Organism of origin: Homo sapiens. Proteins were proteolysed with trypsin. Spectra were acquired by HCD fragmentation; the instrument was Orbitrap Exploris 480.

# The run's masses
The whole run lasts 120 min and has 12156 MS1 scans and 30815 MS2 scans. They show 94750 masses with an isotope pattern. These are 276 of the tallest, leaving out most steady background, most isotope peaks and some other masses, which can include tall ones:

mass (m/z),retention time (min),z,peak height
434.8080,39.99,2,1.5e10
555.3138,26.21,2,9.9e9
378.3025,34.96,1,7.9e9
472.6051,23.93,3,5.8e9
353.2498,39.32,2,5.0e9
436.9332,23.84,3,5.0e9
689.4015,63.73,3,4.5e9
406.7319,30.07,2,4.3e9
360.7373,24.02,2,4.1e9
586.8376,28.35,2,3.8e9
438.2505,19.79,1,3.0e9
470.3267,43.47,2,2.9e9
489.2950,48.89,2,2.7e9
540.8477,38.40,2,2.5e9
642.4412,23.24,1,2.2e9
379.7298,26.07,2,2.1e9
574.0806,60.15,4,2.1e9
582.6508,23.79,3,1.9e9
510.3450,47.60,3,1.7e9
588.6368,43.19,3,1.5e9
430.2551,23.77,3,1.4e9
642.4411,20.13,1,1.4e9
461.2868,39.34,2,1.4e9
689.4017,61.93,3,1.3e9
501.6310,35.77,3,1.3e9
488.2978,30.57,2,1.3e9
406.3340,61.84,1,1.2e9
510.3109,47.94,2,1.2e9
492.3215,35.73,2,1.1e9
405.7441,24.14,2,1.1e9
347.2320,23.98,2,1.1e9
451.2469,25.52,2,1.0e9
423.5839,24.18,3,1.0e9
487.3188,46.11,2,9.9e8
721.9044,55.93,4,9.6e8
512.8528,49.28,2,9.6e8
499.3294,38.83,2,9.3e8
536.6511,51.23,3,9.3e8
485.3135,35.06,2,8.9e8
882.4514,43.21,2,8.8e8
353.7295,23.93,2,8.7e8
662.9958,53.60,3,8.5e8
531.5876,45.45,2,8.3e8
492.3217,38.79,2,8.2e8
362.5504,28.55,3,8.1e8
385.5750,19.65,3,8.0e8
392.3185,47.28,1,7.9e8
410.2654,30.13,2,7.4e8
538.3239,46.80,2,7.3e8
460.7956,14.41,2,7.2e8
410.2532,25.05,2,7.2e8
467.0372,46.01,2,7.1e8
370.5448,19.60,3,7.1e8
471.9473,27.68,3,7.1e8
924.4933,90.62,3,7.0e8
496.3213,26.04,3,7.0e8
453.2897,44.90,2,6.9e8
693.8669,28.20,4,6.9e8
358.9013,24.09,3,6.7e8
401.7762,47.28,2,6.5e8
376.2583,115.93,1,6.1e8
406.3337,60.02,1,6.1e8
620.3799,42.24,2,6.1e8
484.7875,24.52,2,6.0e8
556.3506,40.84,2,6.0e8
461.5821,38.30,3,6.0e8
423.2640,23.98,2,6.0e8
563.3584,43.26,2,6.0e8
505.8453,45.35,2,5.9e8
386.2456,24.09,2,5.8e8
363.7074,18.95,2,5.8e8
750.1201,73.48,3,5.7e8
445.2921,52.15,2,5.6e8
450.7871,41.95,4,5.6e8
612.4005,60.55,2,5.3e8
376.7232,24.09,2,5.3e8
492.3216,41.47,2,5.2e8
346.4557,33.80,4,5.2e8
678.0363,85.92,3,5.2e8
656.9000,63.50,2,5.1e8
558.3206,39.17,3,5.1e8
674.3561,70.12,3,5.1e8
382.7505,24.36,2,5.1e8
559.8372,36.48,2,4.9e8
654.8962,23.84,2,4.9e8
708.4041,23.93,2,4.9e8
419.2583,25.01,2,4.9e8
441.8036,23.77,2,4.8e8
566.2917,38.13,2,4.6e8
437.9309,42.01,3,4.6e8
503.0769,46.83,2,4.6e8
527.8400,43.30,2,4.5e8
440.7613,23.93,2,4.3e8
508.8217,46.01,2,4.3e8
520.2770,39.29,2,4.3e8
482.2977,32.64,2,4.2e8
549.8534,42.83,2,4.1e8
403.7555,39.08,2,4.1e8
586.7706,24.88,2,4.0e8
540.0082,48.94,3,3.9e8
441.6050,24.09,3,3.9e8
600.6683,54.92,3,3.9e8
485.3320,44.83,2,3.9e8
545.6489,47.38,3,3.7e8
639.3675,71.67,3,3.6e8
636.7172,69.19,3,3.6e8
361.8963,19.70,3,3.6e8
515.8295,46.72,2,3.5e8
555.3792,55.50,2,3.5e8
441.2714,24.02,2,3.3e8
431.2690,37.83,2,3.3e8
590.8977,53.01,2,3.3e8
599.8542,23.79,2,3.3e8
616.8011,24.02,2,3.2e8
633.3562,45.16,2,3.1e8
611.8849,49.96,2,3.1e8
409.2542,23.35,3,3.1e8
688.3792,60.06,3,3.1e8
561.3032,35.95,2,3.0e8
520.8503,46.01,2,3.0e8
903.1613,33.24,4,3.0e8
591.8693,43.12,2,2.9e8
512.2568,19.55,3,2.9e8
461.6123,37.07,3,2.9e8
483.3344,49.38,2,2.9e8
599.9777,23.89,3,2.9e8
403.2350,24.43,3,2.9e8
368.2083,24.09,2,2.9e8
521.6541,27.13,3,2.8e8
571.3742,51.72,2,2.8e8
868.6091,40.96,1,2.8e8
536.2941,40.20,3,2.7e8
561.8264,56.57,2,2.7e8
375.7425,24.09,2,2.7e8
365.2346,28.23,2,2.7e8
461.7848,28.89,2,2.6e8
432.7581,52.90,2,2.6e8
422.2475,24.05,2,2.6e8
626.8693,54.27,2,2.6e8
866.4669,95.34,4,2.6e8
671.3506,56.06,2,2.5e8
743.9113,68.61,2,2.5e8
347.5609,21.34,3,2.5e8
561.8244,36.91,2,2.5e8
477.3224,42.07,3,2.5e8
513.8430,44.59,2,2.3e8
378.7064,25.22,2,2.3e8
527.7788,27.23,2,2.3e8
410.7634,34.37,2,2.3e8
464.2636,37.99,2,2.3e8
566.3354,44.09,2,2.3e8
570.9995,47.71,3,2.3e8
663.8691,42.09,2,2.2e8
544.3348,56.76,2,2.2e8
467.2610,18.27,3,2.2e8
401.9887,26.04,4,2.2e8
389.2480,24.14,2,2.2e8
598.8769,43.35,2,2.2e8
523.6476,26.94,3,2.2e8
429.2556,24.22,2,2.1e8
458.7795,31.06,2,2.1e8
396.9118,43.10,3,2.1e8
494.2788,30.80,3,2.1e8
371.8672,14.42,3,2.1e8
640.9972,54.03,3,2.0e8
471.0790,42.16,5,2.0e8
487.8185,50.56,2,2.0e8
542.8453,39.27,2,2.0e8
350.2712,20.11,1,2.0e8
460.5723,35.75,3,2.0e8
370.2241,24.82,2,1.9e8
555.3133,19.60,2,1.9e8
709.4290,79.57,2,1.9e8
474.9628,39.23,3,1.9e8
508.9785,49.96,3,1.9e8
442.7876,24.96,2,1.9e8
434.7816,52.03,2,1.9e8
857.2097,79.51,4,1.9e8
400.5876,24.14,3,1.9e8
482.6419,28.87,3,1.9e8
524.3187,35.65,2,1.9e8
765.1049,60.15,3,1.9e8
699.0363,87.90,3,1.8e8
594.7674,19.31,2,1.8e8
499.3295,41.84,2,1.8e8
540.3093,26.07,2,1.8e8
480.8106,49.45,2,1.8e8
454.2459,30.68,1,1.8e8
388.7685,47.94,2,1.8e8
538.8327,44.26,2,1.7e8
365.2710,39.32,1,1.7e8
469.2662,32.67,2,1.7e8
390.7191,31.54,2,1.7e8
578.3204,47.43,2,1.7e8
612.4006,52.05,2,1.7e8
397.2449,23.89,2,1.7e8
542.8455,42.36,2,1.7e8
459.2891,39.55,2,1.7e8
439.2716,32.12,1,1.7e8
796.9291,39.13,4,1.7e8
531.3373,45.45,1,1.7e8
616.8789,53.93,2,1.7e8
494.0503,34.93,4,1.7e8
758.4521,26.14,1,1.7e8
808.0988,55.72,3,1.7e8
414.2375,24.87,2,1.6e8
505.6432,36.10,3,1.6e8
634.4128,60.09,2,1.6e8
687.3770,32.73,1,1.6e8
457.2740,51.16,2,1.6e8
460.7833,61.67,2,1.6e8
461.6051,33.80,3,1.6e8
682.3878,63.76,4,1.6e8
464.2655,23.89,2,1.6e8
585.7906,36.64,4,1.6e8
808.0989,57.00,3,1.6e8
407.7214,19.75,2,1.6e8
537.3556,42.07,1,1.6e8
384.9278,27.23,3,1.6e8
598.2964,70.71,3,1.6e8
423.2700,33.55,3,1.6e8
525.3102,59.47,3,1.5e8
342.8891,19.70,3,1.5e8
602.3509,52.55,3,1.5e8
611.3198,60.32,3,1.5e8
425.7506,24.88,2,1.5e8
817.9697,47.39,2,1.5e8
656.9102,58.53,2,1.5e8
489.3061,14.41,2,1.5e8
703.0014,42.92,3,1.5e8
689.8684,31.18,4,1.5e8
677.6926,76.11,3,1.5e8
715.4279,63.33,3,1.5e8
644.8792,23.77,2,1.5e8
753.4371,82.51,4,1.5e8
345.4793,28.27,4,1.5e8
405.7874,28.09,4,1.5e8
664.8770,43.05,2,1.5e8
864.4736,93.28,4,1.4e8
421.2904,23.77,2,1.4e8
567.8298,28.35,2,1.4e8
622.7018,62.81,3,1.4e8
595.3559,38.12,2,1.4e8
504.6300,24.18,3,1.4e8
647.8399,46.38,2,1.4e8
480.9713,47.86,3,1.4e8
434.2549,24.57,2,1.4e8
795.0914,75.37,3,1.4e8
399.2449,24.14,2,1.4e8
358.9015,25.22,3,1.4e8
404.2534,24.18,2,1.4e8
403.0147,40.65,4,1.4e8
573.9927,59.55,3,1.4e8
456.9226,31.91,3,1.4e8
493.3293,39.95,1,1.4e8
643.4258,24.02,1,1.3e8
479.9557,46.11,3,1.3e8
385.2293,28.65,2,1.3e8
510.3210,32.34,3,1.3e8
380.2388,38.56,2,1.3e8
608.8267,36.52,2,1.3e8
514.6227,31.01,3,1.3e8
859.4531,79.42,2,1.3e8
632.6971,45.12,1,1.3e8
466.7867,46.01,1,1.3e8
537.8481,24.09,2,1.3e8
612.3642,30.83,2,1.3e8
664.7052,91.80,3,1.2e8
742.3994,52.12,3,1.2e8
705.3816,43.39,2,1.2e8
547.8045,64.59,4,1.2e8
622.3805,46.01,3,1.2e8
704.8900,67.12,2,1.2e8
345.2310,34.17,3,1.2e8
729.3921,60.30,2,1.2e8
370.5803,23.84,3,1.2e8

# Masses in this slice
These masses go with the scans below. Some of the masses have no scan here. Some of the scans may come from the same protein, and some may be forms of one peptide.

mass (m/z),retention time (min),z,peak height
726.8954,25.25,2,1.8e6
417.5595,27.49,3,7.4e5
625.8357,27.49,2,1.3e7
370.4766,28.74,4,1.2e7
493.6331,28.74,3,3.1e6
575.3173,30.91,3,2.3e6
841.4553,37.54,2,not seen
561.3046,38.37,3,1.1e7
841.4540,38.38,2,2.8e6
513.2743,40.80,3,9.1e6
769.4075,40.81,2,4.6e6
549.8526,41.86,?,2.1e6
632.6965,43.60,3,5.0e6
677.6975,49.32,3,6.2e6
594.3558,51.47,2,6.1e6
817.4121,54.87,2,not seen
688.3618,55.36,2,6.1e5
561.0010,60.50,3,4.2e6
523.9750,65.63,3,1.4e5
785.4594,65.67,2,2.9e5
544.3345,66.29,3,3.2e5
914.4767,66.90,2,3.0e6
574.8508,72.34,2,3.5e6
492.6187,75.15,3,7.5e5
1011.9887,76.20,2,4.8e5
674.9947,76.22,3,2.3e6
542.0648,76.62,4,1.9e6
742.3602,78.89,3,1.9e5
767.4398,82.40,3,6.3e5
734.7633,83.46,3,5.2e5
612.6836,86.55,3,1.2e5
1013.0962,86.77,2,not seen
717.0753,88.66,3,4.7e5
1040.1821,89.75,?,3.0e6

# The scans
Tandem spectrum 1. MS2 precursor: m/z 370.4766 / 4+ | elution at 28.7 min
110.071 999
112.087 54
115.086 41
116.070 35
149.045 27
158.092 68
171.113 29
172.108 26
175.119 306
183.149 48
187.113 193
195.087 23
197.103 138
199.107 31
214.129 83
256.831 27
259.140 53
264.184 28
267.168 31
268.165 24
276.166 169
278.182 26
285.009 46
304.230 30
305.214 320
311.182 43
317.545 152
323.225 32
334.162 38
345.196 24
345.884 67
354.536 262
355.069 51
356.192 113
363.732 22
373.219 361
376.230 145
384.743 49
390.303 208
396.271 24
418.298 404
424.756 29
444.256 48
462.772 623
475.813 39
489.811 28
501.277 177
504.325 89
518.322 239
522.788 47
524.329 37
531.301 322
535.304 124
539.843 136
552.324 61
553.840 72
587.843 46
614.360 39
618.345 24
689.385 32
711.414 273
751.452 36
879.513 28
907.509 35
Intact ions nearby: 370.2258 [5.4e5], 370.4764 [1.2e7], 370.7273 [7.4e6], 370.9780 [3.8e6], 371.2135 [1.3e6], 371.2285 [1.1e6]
Peak assignments: {"175.12": "y1", "276.17": "y2", "373.22": "y3", "187.11": "y3++", "444.26": "y4", "501.28": "y5", "614.36": "y6", "711.41": "y7", "462.77": "y9++", "531.30": "y10++", "354.54": "y10+++", "418.30": "b1", "278.18": "b2++", "384.74": "b4++", "256.83": "b4+++", "489.81": "b6++", "518.32": "b7++", "345.88": "b7+++", "553.84": "b8++", "158.09": "y1-NH3", "259.14": "y2-NH3", "356.19": "y3-NH3", "907.51": "y9-NH3", "522.79": "y10-NH3++", "751.45": "b4-NH3", "376.23": "b4-NH3++", "424.76": "b5-NH3++", "390.30": "a1", "171.11": "internal LG", "195.09": "internal HG", "199.11": "internal PT", "214.13": "internal GR", "268.17": "internal PLG", "311.18": "internal GRP", "110.07": "H immonium", "112.09": "R-NH3 immonium", "305.21": "intact tag"}
Peptide: [TMTpro]-LHGRPLGAPTR, 0.99
Source protein: Laminin subunit alpha-5 (LAMA5, O15230)

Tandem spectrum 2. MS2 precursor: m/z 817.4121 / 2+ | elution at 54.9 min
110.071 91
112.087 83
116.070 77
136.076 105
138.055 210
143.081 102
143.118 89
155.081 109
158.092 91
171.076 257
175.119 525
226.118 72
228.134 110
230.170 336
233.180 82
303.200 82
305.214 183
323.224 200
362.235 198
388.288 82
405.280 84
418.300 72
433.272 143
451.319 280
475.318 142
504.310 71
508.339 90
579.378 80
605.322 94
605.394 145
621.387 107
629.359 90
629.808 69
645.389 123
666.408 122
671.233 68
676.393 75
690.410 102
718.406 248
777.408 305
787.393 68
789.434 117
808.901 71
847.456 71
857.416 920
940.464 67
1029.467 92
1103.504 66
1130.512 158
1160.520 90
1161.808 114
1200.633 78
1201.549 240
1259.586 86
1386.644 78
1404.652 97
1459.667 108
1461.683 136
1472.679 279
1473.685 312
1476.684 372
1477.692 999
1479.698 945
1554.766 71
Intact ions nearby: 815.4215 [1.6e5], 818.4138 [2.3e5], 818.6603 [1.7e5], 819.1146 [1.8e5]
Peak assignments: {"175.12": "y1", "857.42": "y7", "1029.47": "y9", "1130.51": "y10", "1201.55": "y11", "433.27": "b1", "504.31": "b2", "777.41": "b5", "940.46": "b6", "1103.50": "b7", "1160.52": "b8", "1259.59": "b9", "158.09": "y1-NH3", "405.28": "a1", "808.90": "precursor-NH3++", "112.09": "R-NH3 immonium", "136.08": "Y immonium", "305.21": "intact tag"}
Peptide: [TMTpro]-QATGDYM[Dioxidation]GVSLR, 0.90
Source protein: Laminin subunit alpha-5 (LAMA5, O15230)

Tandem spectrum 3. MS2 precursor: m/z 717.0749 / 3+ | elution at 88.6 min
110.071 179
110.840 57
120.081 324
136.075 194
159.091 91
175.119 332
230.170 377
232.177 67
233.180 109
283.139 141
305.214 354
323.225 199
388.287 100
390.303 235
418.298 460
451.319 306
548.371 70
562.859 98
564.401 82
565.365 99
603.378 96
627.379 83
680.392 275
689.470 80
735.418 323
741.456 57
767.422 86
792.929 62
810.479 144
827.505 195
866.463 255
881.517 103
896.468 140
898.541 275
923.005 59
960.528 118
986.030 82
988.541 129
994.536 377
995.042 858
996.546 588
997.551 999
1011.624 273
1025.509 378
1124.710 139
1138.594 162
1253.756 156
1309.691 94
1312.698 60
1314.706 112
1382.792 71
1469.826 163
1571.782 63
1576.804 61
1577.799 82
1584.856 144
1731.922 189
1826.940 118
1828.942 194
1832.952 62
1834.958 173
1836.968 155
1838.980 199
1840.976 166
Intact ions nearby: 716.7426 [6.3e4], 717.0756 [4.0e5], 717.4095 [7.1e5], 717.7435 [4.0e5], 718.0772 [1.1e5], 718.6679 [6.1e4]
Peak assignments: {"175.12": "y1", "827.51": "y4", "898.54": "y5", "1011.62": "y6", "1124.71": "y7", "562.86": "y7++", "1253.76": "y8", "627.38": "y8++", "1382.79": "y9", "1469.83": "y10", "735.42": "y10++", "1584.86": "y11", "792.93": "y11++", "1731.92": "y12", "866.46": "y12++", "418.30": "b1", "565.37": "b2", "680.39": "b3", "767.42": "b4", "896.47": "b5", "1025.51": "b6", "1138.59": "b7", "810.48": "y4-NH3", "881.52": "y5-NH3", "390.30": "a1", "120.08": "F immonium", "136.08": "Y immonium", "305.21": "intact tag"}
Peptide: [TMTpro]-IFDSEEILAGYK[TMTpro]R, 0.99
Source protein: Asparagine--tRNA ligase, cytoplasmic (NARS1, O43776)

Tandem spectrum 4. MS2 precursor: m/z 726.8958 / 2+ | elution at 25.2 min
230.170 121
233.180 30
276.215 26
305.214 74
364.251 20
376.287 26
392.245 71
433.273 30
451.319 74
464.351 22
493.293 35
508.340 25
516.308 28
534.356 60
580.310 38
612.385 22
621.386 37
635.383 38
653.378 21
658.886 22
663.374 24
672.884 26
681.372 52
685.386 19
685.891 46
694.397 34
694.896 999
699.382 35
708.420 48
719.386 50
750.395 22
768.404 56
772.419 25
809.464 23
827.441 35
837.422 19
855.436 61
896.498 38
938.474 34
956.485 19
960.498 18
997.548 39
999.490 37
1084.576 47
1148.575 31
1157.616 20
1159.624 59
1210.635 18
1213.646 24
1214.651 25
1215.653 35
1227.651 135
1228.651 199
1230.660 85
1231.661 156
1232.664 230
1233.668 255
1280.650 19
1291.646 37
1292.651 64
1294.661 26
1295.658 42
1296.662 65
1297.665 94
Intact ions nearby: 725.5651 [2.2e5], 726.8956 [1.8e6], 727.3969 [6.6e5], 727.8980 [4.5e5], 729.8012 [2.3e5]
Peak assignments: {"451.32": "y1", "685.39": "y3", "772.42": "y4", "960.50": "y6", "392.25": "b1", "493.29": "b2", "681.37": "b4", "768.40": "b5", "855.44": "b6", "534.36": "y2-CH4SO", "621.39": "y3-CH4SO", "708.42": "y4-CH4SO", "809.46": "y5-CH4SO", "896.50": "y6-CH4SO", "997.55": "y7-CH4SO", "750.40": "b5-H2O", "837.42": "b6-H2O", "938.47": "b7-CH4SO", "364.25": "a1", "653.38": "a4", "827.44": "a6", "694.90": "precursor-CH4SO++", "305.21": "intact tag"}
Peptide: [TMTpro]-STSTSSM[Oxidation]K[TMTpro], 0.90
Source protein: Microtubule-associated protein 4 (MAP4, P27816)

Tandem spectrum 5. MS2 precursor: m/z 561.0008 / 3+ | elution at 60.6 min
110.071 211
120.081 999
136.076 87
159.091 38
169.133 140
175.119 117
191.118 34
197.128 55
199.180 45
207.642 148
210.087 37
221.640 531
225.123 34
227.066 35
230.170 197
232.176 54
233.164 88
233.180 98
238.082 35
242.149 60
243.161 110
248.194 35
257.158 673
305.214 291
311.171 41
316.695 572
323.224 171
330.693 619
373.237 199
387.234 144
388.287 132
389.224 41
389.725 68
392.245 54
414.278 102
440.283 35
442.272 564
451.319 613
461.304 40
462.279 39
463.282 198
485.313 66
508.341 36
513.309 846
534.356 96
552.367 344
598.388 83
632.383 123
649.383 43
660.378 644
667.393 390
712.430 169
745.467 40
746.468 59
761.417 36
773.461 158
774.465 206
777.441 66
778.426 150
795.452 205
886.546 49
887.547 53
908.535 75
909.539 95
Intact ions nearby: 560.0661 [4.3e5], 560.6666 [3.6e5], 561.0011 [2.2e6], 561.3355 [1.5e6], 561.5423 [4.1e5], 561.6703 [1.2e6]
Peak assignments: {"451.32": "y1", "552.37": "y2", "667.39": "y3", "795.45": "y4", "908.54": "y5", "442.27": "b1", "221.64": "b1++", "513.31": "b2", "257.16": "b2++", "660.38": "b3", "330.69": "b3++", "773.46": "b4", "387.23": "b4++", "886.55": "b5", "534.36": "y2-H2O", "649.38": "y3-H2O", "777.44": "y4-H2O", "778.43": "y4-NH3", "389.22": "y4-H2O++", "414.28": "a1", "485.31": "a2", "632.38": "a3", "745.47": "a4", "242.15": "internal LQ", "110.07": "H immonium", "120.08": "F immonium", "305.21": "intact tag", "887.55": "b5 isotope"}
Peptide: [TMTpro]-HAFILQDTK[TMTpro], 0.99
Source protein: Complement C2 (C2, P06681)

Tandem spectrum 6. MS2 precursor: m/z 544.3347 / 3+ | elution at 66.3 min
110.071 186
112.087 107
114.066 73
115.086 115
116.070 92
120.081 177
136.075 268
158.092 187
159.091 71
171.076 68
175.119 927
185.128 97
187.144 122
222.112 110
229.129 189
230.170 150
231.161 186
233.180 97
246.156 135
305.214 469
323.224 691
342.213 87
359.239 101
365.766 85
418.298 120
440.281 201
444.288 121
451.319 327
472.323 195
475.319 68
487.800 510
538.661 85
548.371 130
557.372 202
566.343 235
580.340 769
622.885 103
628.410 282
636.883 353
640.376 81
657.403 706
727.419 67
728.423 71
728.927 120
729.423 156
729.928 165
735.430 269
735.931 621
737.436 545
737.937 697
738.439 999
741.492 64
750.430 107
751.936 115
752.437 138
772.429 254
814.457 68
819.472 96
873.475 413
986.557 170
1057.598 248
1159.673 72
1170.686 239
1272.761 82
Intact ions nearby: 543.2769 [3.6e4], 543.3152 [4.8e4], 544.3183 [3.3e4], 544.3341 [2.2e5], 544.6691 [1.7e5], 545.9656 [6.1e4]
Peak assignments: {"175.12": "y1", "246.16": "y2", "359.24": "y3", "472.32": "y4", "657.40": "y6", "772.43": "y7", "873.48": "y8", "986.56": "y9", "1057.60": "y10", "1170.69": "y11", "231.16": "b1++", "323.22": "b3++", "487.80": "b6++", "1159.67": "b8", "580.34": "b8++", "1272.76": "b9", "636.88": "b9++", "158.09": "y1-NH3", "229.13": "y2-NH3", "342.21": "y3-NH3", "640.38": "y6-NH3", "557.37": "b2-NH3", "628.41": "b3-NH3", "741.49": "b4-NH3", "538.66": "precursor-NH3+++", "185.13": "internal IA", "112.09": "R-NH3 immonium", "305.21": "intact tag"}
Peptide: [TMTpro]-RIALTDNALIAR, 0.99
Source protein: Large ribosomal subunit protein uL30 (RPL7, P18124)

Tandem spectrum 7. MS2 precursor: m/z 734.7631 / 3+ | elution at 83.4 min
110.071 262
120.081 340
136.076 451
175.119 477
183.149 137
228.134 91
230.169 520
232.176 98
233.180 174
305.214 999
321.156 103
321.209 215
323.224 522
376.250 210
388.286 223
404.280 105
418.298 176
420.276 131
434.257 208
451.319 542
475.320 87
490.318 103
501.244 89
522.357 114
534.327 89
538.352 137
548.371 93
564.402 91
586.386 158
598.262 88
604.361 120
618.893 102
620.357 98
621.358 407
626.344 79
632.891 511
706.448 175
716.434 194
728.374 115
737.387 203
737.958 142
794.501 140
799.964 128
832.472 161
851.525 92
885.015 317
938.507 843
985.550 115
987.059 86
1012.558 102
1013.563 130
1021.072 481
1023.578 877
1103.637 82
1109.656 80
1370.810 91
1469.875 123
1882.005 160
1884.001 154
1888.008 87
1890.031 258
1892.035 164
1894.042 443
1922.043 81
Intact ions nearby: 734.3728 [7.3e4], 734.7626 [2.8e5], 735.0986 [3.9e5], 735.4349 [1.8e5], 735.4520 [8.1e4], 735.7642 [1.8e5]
Peak assignments: {"175.12": "y1", "501.24": "y3", "728.37": "y5", "938.51": "y7", "1370.81": "y8", "1469.88": "y9", "799.96": "y10++", "885.02": "y12++", "434.26": "b1", "604.36": "b3", "832.47": "b5", "632.89": "b6++", "737.96": "b8++", "794.50": "b9++", "851.53": "b10++", "321.16": "y2-NH3", "598.26": "y4-NH3", "136.08": "Y immonium", "305.21": "intact tag"}
Peptide: [TMTpro]-EGLEVK[TMTpro]PILNYYR, 0.99
Source protein: Integrin alpha-8 (ITGA8, P53708)

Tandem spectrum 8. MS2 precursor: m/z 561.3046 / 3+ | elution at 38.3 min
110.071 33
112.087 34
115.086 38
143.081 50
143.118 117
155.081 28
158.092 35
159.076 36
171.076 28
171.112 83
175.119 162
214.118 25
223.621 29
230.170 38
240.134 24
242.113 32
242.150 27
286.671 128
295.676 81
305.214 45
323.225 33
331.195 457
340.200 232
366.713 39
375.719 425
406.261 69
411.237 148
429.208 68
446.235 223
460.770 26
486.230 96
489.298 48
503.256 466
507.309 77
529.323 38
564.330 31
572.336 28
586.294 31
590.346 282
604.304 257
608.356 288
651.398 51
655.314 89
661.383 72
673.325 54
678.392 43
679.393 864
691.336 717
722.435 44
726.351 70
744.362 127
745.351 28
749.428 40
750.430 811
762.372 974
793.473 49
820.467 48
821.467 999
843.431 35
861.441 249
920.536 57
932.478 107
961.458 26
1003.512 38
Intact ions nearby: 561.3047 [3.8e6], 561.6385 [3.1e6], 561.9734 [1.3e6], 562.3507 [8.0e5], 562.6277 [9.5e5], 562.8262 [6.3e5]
Peak assignments: {"175.12": "y1", "446.24": "y4", "223.62": "y4++", "503.26": "y5", "604.30": "y6", "691.34": "y7", "762.37": "y8", "861.44": "y9", "932.48": "y10", "1003.51": "y11", "406.26": "b1", "507.31": "b2", "608.36": "b3", "679.39": "b4", "750.43": "b5", "821.47": "b6", "920.54": "b7", "158.09": "y1-NH3", "429.21": "y4-NH3", "486.23": "y5-NH3", "586.29": "y6-H2O", "673.33": "y7-H2O", "744.36": "y8-H2O", "745.35": "y8-NH3", "843.43": "y9-H2O", "489.30": "b2-H2O", "590.35": "b3-H2O", "661.38": "b4-H2O", "651.40": "a4", "722.44": "a5", "793.47": "a6", "115.09": "internal AA-CO", "143.08": "internal AA", "143.12": "internal AV-CO", "155.08": "internal GP", "159.08": "internal AS", "171.11": "internal AV", "214.12": "internal AAA", "242.11": "internal GPS", "242.15": "internal AAV", "112.09": "R-NH3 immonium", "305.21": "intact tag"}
Peptide: [TMTpro]-TTTAAAVASTGPSSR, 0.99
Source protein: Microtubule-associated protein 4 (MAP4, P27816)

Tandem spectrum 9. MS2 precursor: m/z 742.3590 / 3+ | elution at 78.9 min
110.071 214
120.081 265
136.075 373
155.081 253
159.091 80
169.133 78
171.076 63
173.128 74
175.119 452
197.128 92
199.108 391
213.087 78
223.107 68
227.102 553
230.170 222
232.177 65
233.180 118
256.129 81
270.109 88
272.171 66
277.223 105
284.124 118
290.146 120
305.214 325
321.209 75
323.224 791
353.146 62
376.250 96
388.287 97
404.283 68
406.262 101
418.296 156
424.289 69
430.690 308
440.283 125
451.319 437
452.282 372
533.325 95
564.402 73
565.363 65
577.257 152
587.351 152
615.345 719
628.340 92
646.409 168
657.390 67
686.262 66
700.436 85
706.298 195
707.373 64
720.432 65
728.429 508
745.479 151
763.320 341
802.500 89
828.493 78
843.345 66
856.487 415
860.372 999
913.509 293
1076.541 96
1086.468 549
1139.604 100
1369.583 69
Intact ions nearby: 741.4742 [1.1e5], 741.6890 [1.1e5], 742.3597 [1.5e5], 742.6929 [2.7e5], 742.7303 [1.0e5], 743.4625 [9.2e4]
Peak assignments: {"175.12": "y1", "290.15": "y2", "577.26": "y5", "706.30": "y6", "763.32": "y7", "860.37": "y8", "430.69": "y8++", "1086.47": "y10", "1369.58": "y13", "452.28": "b1", "615.35": "b2", "728.43": "b3", "856.49": "b4", "913.51": "b5", "1139.60": "b7", "843.35": "y8-NH3", "424.29": "a1", "587.35": "a2", "700.44": "a3", "828.49": "a4", "155.08": "internal GP", "199.11": "internal PE-CO", "227.10": "internal PE", "284.12": "internal GPE", "120.08": "F immonium", "136.08": "Y immonium", "305.21": "intact tag"}
Peptide: [TMTpro]-FYLQGPEPEPGQ[Deamidated]GTEDR, 0.99
Source protein: Laminin subunit alpha-5 (LAMA5, O15230)

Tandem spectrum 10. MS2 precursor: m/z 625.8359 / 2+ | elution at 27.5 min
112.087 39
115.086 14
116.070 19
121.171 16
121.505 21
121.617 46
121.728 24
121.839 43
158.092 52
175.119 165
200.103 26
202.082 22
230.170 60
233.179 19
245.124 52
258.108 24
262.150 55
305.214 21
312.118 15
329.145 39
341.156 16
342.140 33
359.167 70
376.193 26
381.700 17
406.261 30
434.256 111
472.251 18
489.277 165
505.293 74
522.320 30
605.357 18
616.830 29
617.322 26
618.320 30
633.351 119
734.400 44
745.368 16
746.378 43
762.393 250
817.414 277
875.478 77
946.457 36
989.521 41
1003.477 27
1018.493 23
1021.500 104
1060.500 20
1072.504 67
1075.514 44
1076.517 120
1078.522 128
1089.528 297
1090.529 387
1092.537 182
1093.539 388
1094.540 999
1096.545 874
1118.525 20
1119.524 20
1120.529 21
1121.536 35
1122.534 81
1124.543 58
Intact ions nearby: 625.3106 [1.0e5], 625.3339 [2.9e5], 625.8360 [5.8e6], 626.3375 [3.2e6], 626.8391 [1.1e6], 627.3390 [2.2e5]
Peak assignments: {"175.12": "y1", "262.15": "y2", "376.19": "y3", "489.28": "y4", "618.32": "y5", "746.38": "y6", "817.41": "y7", "434.26": "b1", "505.29": "b2", "633.35": "b3", "762.39": "b4", "875.48": "b5", "989.52": "b6", "158.09": "y1-NH3", "245.12": "y2-NH3", "359.17": "y3-NH3", "472.25": "y4-NH3", "745.37": "b4-NH3", "406.26": "a1", "605.36": "a3", "734.40": "a4", "616.83": "precursor-H2O++", "617.32": "precursor-NH3++", "329.15": "internal AQE", "112.09": "R-NH3 immonium", "305.21": "intact tag"}
Peptide: [TMTpro]-EAQELNSR, 0.99
Source protein: Laminin subunit alpha-5 (LAMA5, O15230)

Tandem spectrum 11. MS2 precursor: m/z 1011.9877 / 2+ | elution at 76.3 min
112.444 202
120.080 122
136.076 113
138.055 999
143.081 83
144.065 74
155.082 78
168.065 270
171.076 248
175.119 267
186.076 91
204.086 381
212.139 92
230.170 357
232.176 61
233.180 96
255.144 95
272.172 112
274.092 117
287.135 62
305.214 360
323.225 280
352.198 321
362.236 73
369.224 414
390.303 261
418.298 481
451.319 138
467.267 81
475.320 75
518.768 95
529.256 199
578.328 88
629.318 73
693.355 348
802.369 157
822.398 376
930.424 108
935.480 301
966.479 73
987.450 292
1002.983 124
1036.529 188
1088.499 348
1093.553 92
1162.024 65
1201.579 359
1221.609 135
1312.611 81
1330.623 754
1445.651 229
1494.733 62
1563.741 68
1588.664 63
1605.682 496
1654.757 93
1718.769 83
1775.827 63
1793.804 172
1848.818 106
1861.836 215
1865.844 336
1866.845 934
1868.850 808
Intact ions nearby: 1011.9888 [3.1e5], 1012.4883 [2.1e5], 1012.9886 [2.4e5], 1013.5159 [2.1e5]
Peak assignments: {"175.12": "y1", "272.17": "y2", "369.22": "y3", "529.26": "y4", "802.37": "y6", "930.42": "y7", "987.45": "y8", "1088.50": "y9", "1201.58": "y10", "1330.62": "y11", "1445.65": "y12", "1605.68": "y13", "418.30": "b1", "578.33": "b2", "693.36": "b3", "822.40": "b4", "935.48": "b5", "1036.53": "b6", "1093.55": "b7", "1221.61": "b8", "1494.73": "b10", "1654.76": "b11", "255.14": "y2-NH3", "352.20": "y3-NH3", "1312.61": "y11-H2O", "1588.66": "y13-NH3", "390.30": "a1", "1002.98": "precursor-H2O++", "287.14": "internal TGQ", "305.21": "intact tag"}
Peptide: [TMTpro]-LC[Carbamidomethyl]DELTGQC[Carbamidomethyl]IC[Carbamidomethyl]PPR, 0.99
Source protein: Laminin subunit alpha-5 (LAMA5, O15230)

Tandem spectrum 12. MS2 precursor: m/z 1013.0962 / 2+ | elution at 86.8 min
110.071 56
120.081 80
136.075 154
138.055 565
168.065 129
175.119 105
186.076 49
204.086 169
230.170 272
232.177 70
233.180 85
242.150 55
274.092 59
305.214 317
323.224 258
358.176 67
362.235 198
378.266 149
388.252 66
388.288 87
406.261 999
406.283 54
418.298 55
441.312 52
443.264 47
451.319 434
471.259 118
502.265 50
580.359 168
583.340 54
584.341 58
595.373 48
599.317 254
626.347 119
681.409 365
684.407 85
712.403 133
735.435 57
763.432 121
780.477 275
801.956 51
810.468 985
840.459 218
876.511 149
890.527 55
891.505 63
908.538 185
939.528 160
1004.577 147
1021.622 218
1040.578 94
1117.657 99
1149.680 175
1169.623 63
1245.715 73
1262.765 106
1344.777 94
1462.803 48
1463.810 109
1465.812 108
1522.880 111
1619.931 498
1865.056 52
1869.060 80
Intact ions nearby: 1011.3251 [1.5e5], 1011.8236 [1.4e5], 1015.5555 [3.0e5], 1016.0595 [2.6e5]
Peak assignments: {"451.32": "y1", "580.36": "y2", "681.41": "y3", "780.48": "y4", "908.54": "y5", "1021.62": "y6", "1149.68": "y7", "1262.77": "y8", "1522.88": "y10", "1619.93": "y11", "810.47": "y11++", "406.26": "b1", "763.43": "b4", "876.51": "b5", "1004.58": "b6", "1117.66": "b7", "1245.72": "b8", "1344.78": "b9", "890.53": "y5-H2O", "891.51": "y5-NH3", "801.96": "y11-NH3++", "378.27": "a1", "735.44": "a4", "242.15": "internal LQ", "358.18": "internal PPY", "471.26": "internal PPYL", "502.27": "internal PYLQ", "599.32": "internal PPYLQ", "712.40": "internal PPYLQL", "136.08": "Y immonium", "305.21": "intact tag"}
Peptide: [TMTpro]-TPPYLQLQVTEK[TMTpro], 0.99
Source protein: Laminin subunit alpha-5 (LAMA5, O15230)

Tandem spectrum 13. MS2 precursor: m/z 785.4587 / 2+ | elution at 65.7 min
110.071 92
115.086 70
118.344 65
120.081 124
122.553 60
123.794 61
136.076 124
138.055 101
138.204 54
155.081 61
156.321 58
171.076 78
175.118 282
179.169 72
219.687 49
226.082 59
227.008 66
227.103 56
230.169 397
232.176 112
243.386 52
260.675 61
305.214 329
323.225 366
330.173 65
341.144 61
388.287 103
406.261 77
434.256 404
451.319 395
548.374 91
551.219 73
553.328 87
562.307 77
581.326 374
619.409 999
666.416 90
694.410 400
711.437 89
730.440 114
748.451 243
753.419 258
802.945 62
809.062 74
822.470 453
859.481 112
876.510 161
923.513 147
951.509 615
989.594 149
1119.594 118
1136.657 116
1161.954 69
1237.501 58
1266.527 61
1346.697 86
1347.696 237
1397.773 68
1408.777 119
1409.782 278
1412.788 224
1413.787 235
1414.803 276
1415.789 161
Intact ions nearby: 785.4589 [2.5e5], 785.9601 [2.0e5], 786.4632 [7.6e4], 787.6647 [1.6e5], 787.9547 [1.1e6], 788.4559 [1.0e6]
Peak assignments: {"451.32": "y1", "619.41": "y3", "748.45": "y4", "876.51": "y5", "989.59": "y6", "1136.66": "y7", "434.26": "b1", "581.33": "b2", "694.41": "b3", "822.47": "b4", "951.51": "b5", "1119.59": "b7", "730.44": "y4-H2O", "859.48": "y5-NH3", "406.26": "a1", "553.33": "a2", "666.42": "a3", "923.51": "a5", "227.10": "internal EP", "120.08": "F immonium", "305.21": "intact tag"}
Peptide: [TMTpro]-EFIQEPAK[TMTpro], 0.99
Source protein: Protein arginine N-methyltransferase 5 (PRMT5, O14744)

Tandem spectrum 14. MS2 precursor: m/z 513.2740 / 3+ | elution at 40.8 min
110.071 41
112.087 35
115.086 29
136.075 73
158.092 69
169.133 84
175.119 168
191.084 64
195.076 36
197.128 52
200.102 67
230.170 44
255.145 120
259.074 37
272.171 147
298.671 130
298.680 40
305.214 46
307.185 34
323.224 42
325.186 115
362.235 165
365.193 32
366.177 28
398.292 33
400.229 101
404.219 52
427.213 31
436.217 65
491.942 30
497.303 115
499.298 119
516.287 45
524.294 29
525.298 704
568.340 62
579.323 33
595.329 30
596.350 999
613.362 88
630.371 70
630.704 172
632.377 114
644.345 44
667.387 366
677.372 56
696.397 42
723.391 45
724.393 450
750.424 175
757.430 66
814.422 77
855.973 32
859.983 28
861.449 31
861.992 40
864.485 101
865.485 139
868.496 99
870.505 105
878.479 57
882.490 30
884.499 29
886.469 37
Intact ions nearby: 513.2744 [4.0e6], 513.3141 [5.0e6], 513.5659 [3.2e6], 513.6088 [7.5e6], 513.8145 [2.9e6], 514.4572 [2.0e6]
Peak assignments: {"175.12": "y1", "272.17": "y2", "400.23": "y3", "499.30": "y4", "596.35": "y5", "298.68": "y5++", "667.39": "y6", "814.42": "y7", "362.24": "b1", "525.30": "b2", "724.39": "b4", "158.09": "y1-NH3", "255.15": "y2-NH3", "579.32": "y5-NH3", "750.42": "y7-CH4SO", "878.48": "y8-CH4SO", "497.30": "a2", "568.34": "a3", "696.40": "a4", "491.94": "precursor-CH4SO+++", "169.13": "internal PV-CO", "197.13": "internal PV", "200.10": "internal AQ", "325.19": "internal PVQ", "112.09": "R-NH3 immonium", "136.08": "Y immonium", "305.21": "intact tag"}
Peptide: [TMTpro]-GYAQM[Oxidation]APVQPR, 0.99
Source protein: Laminin subunit alpha-5 (LAMA5, O15230)
Probable co-eluting peptide: [TMTpro]-ARLSK[TMTpro]ELQAAQAR, 4+, precursor 513.31. Ions: y5 516.29, y6 644.35, y7 757.43, y8 886.47

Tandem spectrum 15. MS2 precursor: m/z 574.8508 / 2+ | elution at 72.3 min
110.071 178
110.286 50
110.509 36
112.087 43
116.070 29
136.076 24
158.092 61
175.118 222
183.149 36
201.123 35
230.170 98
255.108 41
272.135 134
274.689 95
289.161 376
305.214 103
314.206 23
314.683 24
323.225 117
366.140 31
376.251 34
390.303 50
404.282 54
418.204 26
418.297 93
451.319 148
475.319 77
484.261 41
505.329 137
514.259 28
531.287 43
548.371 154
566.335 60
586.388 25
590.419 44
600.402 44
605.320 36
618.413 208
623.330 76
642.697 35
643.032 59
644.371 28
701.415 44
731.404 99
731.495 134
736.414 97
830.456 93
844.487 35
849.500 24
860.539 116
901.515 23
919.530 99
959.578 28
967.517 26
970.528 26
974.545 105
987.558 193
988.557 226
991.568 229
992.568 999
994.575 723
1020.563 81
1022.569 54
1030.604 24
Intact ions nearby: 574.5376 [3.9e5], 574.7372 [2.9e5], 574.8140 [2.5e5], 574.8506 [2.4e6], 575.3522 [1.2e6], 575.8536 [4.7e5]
Peak assignments: {"175.12": "y1", "289.16": "y2", "418.20": "y3", "531.29": "y4", "644.37": "y5", "731.40": "y6", "418.30": "b1", "505.33": "b2", "618.41": "b3", "731.50": "b4", "860.54": "b5", "158.09": "y1-NH3", "272.14": "y2-NH3", "514.26": "y4-NH3", "600.40": "b3-H2O", "390.30": "a1", "590.42": "a3", "566.34": "precursor-NH3++", "314.21": "internal SIL", "112.09": "R-NH3 immonium", "305.21": "intact tag"}
Peptide: [TMTpro]-LSILENR, 0.99
Source protein: Laminin subunit alpha-5 (LAMA5, O15230)

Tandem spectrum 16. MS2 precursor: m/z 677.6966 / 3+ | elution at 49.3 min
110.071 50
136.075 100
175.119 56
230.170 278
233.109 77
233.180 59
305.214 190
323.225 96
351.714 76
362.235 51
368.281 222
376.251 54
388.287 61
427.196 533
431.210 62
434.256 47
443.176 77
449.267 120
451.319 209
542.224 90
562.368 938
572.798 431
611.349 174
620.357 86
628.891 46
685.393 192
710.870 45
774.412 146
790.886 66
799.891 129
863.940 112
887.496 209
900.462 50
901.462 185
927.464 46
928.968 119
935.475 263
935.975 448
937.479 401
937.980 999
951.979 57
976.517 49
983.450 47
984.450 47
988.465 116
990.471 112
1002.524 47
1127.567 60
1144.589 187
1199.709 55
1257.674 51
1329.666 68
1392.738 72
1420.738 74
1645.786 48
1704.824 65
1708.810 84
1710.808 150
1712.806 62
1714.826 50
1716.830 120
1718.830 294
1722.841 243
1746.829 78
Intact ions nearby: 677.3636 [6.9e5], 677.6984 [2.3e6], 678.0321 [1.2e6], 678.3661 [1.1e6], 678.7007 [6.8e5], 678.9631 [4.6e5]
Peak assignments: {"451.32": "y1", "611.35": "y2", "774.41": "y3", "887.50": "y4", "1002.52": "y5", "1329.67": "y8", "362.24": "b1", "449.27": "b2", "351.71": "b4++", "1144.59": "b8", "572.80": "b8++", "1257.67": "b9", "1420.74": "b10", "710.87": "b10++", "790.89": "b11++", "685.39": "b4-NH3", "1127.57": "b8-NH3", "1392.74": "a10", "443.18": "internal PTED", "136.08": "Y immonium", "305.21": "intact tag"}
Peptide: [TMTpro]-GSPRPTEDLYC[Carbamidomethyl]K[TMTpro], 0.99
Source protein: Laminin subunit alpha-5 (LAMA5, O15230)

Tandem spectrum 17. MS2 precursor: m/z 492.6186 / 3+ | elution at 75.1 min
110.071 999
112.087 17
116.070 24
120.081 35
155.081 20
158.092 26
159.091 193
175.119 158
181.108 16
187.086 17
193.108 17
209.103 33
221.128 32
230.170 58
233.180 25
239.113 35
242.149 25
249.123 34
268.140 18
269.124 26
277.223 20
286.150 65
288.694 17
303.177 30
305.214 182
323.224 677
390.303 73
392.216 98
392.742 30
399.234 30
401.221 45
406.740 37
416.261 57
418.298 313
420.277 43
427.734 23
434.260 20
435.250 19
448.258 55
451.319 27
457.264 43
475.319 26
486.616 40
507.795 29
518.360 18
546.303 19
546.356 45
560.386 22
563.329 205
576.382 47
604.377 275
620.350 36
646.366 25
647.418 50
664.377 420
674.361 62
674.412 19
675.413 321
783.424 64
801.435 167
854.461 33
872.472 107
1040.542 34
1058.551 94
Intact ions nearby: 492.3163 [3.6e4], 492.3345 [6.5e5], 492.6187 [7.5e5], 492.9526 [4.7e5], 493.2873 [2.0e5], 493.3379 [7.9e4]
Peak assignments: {"175.12": "y1", "303.18": "y2", "416.26": "y3", "563.33": "y4", "664.38": "y5", "801.44": "y6", "401.22": "y6++", "872.47": "y7", "1058.55": "y8", "418.30": "b1", "604.38": "b2", "675.41": "b3", "406.74": "b4++", "457.26": "b5++", "158.09": "y1-NH3", "286.15": "y2-NH3", "399.23": "y3-NH3", "546.30": "y4-NH3", "646.37": "y5-H2O", "783.42": "y6-H2O", "392.22": "y6-H2O++", "854.46": "y7-H2O", "427.73": "y7-H2O++", "1040.54": "y8-H2O", "448.26": "b5-H2O++", "390.30": "a1", "576.38": "a2", "647.42": "a3", "486.62": "precursor-H2O+++", "181.11": "internal AH-CO", "209.10": "internal AH", "221.13": "internal TF-CO", "239.11": "internal HT", "242.15": "internal LQ", "249.12": "internal TF", "110.07": "H immonium", "112.09": "R-NH3 immonium", "120.08": "F immonium", "159.09": "W immonium", "305.21": "intact tag"}
Peptide: [TMTpro]-LWAHTFLQR, 0.99
Source protein: Integrin alpha-8 (ITGA8, P53708)

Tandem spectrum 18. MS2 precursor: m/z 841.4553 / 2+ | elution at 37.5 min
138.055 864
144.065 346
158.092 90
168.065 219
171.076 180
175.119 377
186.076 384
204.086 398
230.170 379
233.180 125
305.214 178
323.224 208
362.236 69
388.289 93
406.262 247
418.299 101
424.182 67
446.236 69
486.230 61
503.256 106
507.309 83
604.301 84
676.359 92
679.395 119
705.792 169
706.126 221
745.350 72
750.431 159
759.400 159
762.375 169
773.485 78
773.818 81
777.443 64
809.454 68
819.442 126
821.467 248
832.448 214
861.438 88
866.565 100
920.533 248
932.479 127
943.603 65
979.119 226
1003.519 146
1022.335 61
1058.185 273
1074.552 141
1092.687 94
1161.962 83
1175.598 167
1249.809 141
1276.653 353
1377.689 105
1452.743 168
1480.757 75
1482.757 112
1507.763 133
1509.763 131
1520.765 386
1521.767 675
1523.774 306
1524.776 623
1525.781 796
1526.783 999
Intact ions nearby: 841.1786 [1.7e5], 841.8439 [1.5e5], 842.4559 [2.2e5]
Same neutral mass as scan 8, at another charge. Recurring here: scan 8's y1, y4, y5, y6, y8, y9, y10 and y11.
Peak assignments: {"175.12": "y1", "446.24": "y4", "503.26": "y5", "604.30": "y6", "762.38": "y8", "861.44": "y9", "932.48": "y10", "1003.52": "y11", "1074.55": "y12", "1175.60": "y13", "1276.65": "y14", "406.26": "b1", "507.31": "b2", "679.40": "b4", "750.43": "b5", "821.47": "b6", "920.53": "b7", "158.09": "y1-NH3", "486.23": "y5-NH3", "745.35": "y8-NH3", "832.45": "precursor-H2O++", "305.21": "intact tag"}
Peptide: [TMTpro]-TTTAAAVASTGPSSR, 0.99
Source protein: Microtubule-associated protein 4 (MAP4, P27816)

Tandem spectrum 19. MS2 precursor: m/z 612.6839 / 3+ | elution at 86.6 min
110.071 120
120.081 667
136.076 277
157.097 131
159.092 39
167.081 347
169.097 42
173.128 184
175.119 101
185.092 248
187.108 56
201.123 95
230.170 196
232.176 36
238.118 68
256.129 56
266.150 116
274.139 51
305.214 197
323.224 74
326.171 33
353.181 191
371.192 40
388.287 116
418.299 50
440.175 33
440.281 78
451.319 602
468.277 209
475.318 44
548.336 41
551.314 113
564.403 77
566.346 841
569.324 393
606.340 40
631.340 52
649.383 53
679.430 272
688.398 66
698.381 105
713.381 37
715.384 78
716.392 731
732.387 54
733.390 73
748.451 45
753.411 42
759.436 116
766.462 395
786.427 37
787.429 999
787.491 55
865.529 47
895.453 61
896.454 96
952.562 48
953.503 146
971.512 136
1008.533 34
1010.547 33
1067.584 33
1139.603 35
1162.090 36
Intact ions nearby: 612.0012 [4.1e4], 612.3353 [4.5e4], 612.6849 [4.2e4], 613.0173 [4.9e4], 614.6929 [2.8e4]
Peak assignments: {"451.32": "y1", "566.35": "y2", "679.43": "y3", "766.46": "y4", "865.53": "y5", "952.56": "y6", "468.28": "b1", "569.32": "b2", "716.39": "b3", "787.43": "b4", "971.51": "b6", "548.34": "y2-H2O", "748.45": "y4-H2O", "551.31": "b2-H2O", "698.38": "b3-H2O", "953.50": "b6-H2O", "1139.60": "b8-H2O", "440.28": "a1", "688.40": "a3", "759.44": "a4", "157.10": "internal PS-CO", "167.08": "internal PS-H2O", "169.10": "internal AP", "173.13": "internal SL-CO", "185.09": "internal PS", "187.11": "internal SV", "201.12": "internal SL", "238.12": "internal APS-H2O", "256.13": "internal APS", "274.14": "internal SVS", "371.19": "internal PSVS", "120.08": "F immonium", "136.08": "Y immonium", "305.21": "intact tag"}
Peptide: [TMTpro]-YTFAPSVSLN[Deamidated]K[TMTpro], 0.99
Source protein: PDZ and LIM domain protein 7 (PDLIM7, Q9NR12)

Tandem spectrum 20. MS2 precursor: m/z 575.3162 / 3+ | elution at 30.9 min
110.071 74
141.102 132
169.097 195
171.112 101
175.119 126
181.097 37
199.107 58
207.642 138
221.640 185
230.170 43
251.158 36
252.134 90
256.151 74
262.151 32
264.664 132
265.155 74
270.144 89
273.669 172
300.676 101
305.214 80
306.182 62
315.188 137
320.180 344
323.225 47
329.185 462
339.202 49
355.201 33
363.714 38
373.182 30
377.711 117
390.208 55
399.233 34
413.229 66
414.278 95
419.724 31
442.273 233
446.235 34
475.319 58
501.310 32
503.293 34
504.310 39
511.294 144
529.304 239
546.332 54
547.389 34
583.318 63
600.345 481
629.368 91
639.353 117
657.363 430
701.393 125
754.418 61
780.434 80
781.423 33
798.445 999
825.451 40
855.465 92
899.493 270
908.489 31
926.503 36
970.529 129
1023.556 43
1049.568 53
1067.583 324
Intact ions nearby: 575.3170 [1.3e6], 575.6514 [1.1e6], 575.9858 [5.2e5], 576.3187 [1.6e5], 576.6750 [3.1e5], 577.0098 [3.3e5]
Peak assignments: {"175.12": "y1", "262.15": "y2", "390.21": "y3", "503.29": "y4", "600.35": "y5", "300.68": "y5++", "701.39": "y6", "798.45": "y7", "899.49": "y8", "970.53": "y9", "1067.58": "y10", "442.27": "b1", "221.64": "b1++", "529.30": "b2", "265.16": "b2++", "657.36": "b3", "329.19": "b3++", "754.42": "b4", "377.71": "b4++", "825.45": "b5", "413.23": "b5++", "926.50": "b6", "1023.56": "b7", "373.18": "y3-NH3", "583.32": "y5-NH3", "780.43": "y7-H2O", "781.42": "y7-NH3", "1049.57": "y10-H2O", "511.29": "b2-H2O", "256.15": "b2-H2O++", "639.35": "b3-H2O", "320.18": "b3-H2O++", "908.49": "b6-H2O", "414.28": "a1", "501.31": "a2", "629.37": "a3", "141.10": "internal PA-CO", "169.10": "internal PA", "171.11": "internal TP-CO", "181.10": "internal TP-H2O", "199.11": "internal TP", "252.13": "internal PAT-H2O", "270.14": "internal PAT", "339.20": "internal PLQ", "110.07": "H immonium", "305.21": "intact tag"}
Peptide: [TMTpro]-HSQPATPTPLQSR, 0.99
Source protein: PDZ and LIM domain protein 7 (PDLIM7, Q9NR12)

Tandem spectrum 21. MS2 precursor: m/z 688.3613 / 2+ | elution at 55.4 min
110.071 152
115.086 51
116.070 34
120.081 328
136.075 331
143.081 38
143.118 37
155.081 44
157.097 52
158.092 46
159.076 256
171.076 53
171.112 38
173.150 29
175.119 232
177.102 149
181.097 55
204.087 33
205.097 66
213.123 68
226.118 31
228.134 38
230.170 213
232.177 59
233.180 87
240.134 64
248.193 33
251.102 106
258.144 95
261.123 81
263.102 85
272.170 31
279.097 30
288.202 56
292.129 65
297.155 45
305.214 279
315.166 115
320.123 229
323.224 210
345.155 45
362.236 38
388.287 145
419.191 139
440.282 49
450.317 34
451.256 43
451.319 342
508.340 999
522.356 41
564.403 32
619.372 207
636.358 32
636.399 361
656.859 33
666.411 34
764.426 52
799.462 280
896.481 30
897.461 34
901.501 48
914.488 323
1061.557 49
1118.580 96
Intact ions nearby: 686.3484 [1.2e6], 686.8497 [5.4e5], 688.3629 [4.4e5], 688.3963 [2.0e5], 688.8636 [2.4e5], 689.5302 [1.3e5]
Peak assignments: {"451.32": "y1", "508.34": "y2", "636.40": "y3", "799.46": "y4", "914.49": "y5", "1061.56": "y6", "1118.58": "y7", "159.08": "b2", "258.14": "b3", "315.17": "b4", "619.37": "y3-NH3", "896.48": "y5-H2O", "897.46": "y5-NH3", "240.13": "b3-H2O", "297.16": "b4-H2O", "143.12": "internal AV-CO", "157.10": "internal VG", "171.11": "internal AV", "177.10": "internal GF-CO", "205.10": "internal GF", "228.13": "internal AVG", "251.10": "internal DY-CO", "263.10": "internal FD", "279.10": "internal DY", "292.13": "internal YQ", "320.12": "internal GFD", "419.19": "internal VGFD", "120.08": "F immonium", "136.08": "Y immonium", "305.21": "intact tag"}
Peptide: SAVGFDYQGK[TMTpro], 0.99
Source protein: Src substrate cortactin (CTTN, Q14247)

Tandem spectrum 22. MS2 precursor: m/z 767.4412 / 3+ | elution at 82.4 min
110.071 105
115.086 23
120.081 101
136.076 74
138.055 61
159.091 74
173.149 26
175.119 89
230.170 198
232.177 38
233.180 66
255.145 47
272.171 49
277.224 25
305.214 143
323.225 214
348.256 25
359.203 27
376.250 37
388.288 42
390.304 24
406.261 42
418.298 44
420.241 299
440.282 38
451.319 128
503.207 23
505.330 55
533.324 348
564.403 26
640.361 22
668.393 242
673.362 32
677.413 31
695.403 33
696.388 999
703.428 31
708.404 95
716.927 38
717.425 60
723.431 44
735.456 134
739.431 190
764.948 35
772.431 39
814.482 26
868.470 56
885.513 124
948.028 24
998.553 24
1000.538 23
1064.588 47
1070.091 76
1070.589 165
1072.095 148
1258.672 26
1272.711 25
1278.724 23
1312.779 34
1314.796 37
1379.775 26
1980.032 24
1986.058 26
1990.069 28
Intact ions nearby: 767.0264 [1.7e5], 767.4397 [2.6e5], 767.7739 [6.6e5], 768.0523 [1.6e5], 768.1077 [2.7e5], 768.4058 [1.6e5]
Peak assignments: {"175.12": "y1", "272.17": "y2", "359.20": "y3", "673.36": "y6", "772.43": "y7", "885.51": "y8", "1000.54": "y9", "716.93": "y10++", "948.03": "y14++", "406.26": "b1", "640.36": "b3", "868.47": "b5", "708.40": "b7++", "764.95": "b8++", "814.48": "b9++", "255.15": "y2-NH3", "120.08": "F immonium", "305.21": "intact tag", "717.43": "y10++ isotope"}
Peptide: [TMTpro]-TFSLDK[TMTpro]DIVTNVSPR, 0.99
Source protein: Dihydropyrimidine dehydrogenase [NADP(+)] (DPYD, Q12882)

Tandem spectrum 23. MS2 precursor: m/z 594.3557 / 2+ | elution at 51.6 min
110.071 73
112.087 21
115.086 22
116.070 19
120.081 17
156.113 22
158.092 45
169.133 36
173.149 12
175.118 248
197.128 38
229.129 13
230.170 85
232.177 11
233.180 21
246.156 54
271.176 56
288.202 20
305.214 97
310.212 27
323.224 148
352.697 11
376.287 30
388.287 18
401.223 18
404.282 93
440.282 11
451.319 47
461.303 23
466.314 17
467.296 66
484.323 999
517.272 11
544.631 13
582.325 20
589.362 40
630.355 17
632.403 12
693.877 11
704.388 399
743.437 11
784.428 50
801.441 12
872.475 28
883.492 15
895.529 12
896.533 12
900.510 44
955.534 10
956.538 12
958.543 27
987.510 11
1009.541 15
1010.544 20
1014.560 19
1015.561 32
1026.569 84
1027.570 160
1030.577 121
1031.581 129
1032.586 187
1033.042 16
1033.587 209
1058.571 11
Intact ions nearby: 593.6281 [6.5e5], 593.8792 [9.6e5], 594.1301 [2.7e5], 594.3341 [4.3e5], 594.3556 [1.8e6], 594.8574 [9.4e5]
Peak assignments: {"175.12": "y1", "288.20": "y2", "484.32": "y4", "784.43": "y7", "404.28": "b1", "461.30": "b2", "589.36": "b3", "704.39": "b4", "801.44": "b5", "900.51": "b6", "158.09": "y1-NH3", "271.18": "y2-NH3", "466.31": "y4-H2O", "467.30": "y4-NH3", "582.33": "y5-NH3", "376.29": "a1", "169.13": "internal PV-CO", "197.13": "internal PV", "310.21": "internal PVL", "112.09": "R-NH3 immonium", "305.21": "intact tag"}
Peptide: [TMTpro]-VGQDPVLR, 0.99
Source protein: Single-stranded DNA-binding protein, mitochondrial (SSBP1, Q04837)

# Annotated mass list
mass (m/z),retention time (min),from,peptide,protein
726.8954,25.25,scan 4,[TMTpro]-STSTSSM[Oxidation]K[TMTpro],MAP4
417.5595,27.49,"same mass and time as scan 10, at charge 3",[TMTpro]-EAQELNSR,LAMA5
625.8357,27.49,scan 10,[TMTpro]-EAQELNSR,LAMA5
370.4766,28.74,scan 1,[TMTpro]-LHGRPLGAPTR,LAMA5
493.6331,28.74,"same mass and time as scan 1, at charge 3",[TMTpro]-LHGRPLGAPTR,LAMA5
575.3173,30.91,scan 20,[TMTpro]-HSQPATPTPLQSR,PDLIM7
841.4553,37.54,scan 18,[TMTpro]-TTTAAAVASTGPSSR,MAP4
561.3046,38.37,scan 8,[TMTpro]-TTTAAAVASTGPSSR,MAP4
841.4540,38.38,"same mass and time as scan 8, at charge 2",[TMTpro]-TTTAAAVASTGPSSR,MAP4
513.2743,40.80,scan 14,[TMTpro]-GYAQM[Oxidation]APVQPR,LAMA5
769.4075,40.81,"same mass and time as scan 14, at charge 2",[TMTpro]-GYAQM[Oxidation]APVQPR,LAMA5
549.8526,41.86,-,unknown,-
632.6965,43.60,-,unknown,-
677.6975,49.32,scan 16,[TMTpro]-GSPRPTEDLYC[Carbamidomethyl]K[TMTpro],LAMA5
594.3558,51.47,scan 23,[TMTpro]-VGQDPVLR,SSBP1
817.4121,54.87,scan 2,[TMTpro]-QATGDYM[Dioxidation]GVSLR,LAMA5
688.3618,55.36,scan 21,SAVGFDYQGK[TMTpro],CTTN
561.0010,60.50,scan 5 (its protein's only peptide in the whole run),[TMTpro]-HAFILQDTK[TMTpro],C2 (rests on one peptide)
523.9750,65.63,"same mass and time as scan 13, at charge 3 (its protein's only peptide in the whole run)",[TMTpro]-EFIQEPAK[TMTpro],PRMT5 (rests on one peptide)
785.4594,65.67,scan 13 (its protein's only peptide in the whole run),[TMTpro]-EFIQEPAK[TMTpro],PRMT5 (rests on one peptide)
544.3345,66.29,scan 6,[TMTpro]-RIALTDNALIAR,RPL7
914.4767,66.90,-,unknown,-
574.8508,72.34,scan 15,[TMTpro]-LSILENR,LAMA5
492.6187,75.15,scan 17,[TMTpro]-LWAHTFLQR,ITGA8
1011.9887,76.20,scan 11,[TMTpro]-LC[Carbamidomethyl]DELTGQC[Carbamidomethyl]IC[Carbamidomethyl]PPR,LAMA5
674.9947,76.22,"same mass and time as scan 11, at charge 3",[TMTpro]-LC[Carbamidomethyl]DELTGQC[Carbamidomethyl]IC[Carbamidomethyl]PPR,LAMA5
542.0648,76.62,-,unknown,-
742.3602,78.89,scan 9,[TMTpro]-FYLQGPEPEPGQ[Deamidated]GTEDR,LAMA5
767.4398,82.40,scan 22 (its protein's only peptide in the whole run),[TMTpro]-TFSLDK[TMTpro]DIVTNVSPR,DPYD (rests on one peptide)
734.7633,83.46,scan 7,[TMTpro]-EGLEVK[TMTpro]PILNYYR,ITGA8
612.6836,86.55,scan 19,[TMTpro]-YTFAPSVSLN[Deamidated]K[TMTpro],PDLIM7
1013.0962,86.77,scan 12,[TMTpro]-TPPYLQLQVTEK[TMTpro],LAMA5
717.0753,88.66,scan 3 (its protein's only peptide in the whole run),[TMTpro]-IFDSEEILAGYK[TMTpro]R,NARS1 (rests on one peptide)
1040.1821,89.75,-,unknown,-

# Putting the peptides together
- Scans 1, 2, 9, 10, 11, 12, 14, 15 and 16: 9 peptides of Laminin subunit alpha-5 (LAMA5, O15230). These scans cover residues 72-83, 905-915, 1490-1503, 2397-2404, 2697-2703, 2764-2780, 2789-2800, 3496-3506 and 3566-3577 of its 3695 residues.
- Scans 4, 8 and 18: 2 peptides of Microtubule-associated protein 4 (MAP4, P27816). These scans cover residues 810-824 and 863-870 of its 1152 residues.
- Scans 7 and 17: 2 peptides of Integrin alpha-8 (ITGA8, P53708). These scans cover residues 615-627 and 953-961 of its 1063 residues.
- Scans 19 and 20: 2 peptides of PDZ and LIM domain protein 7 (PDLIM7, Q9NR12). These scans cover residues 104-114 and 246-258 of its 457 residues.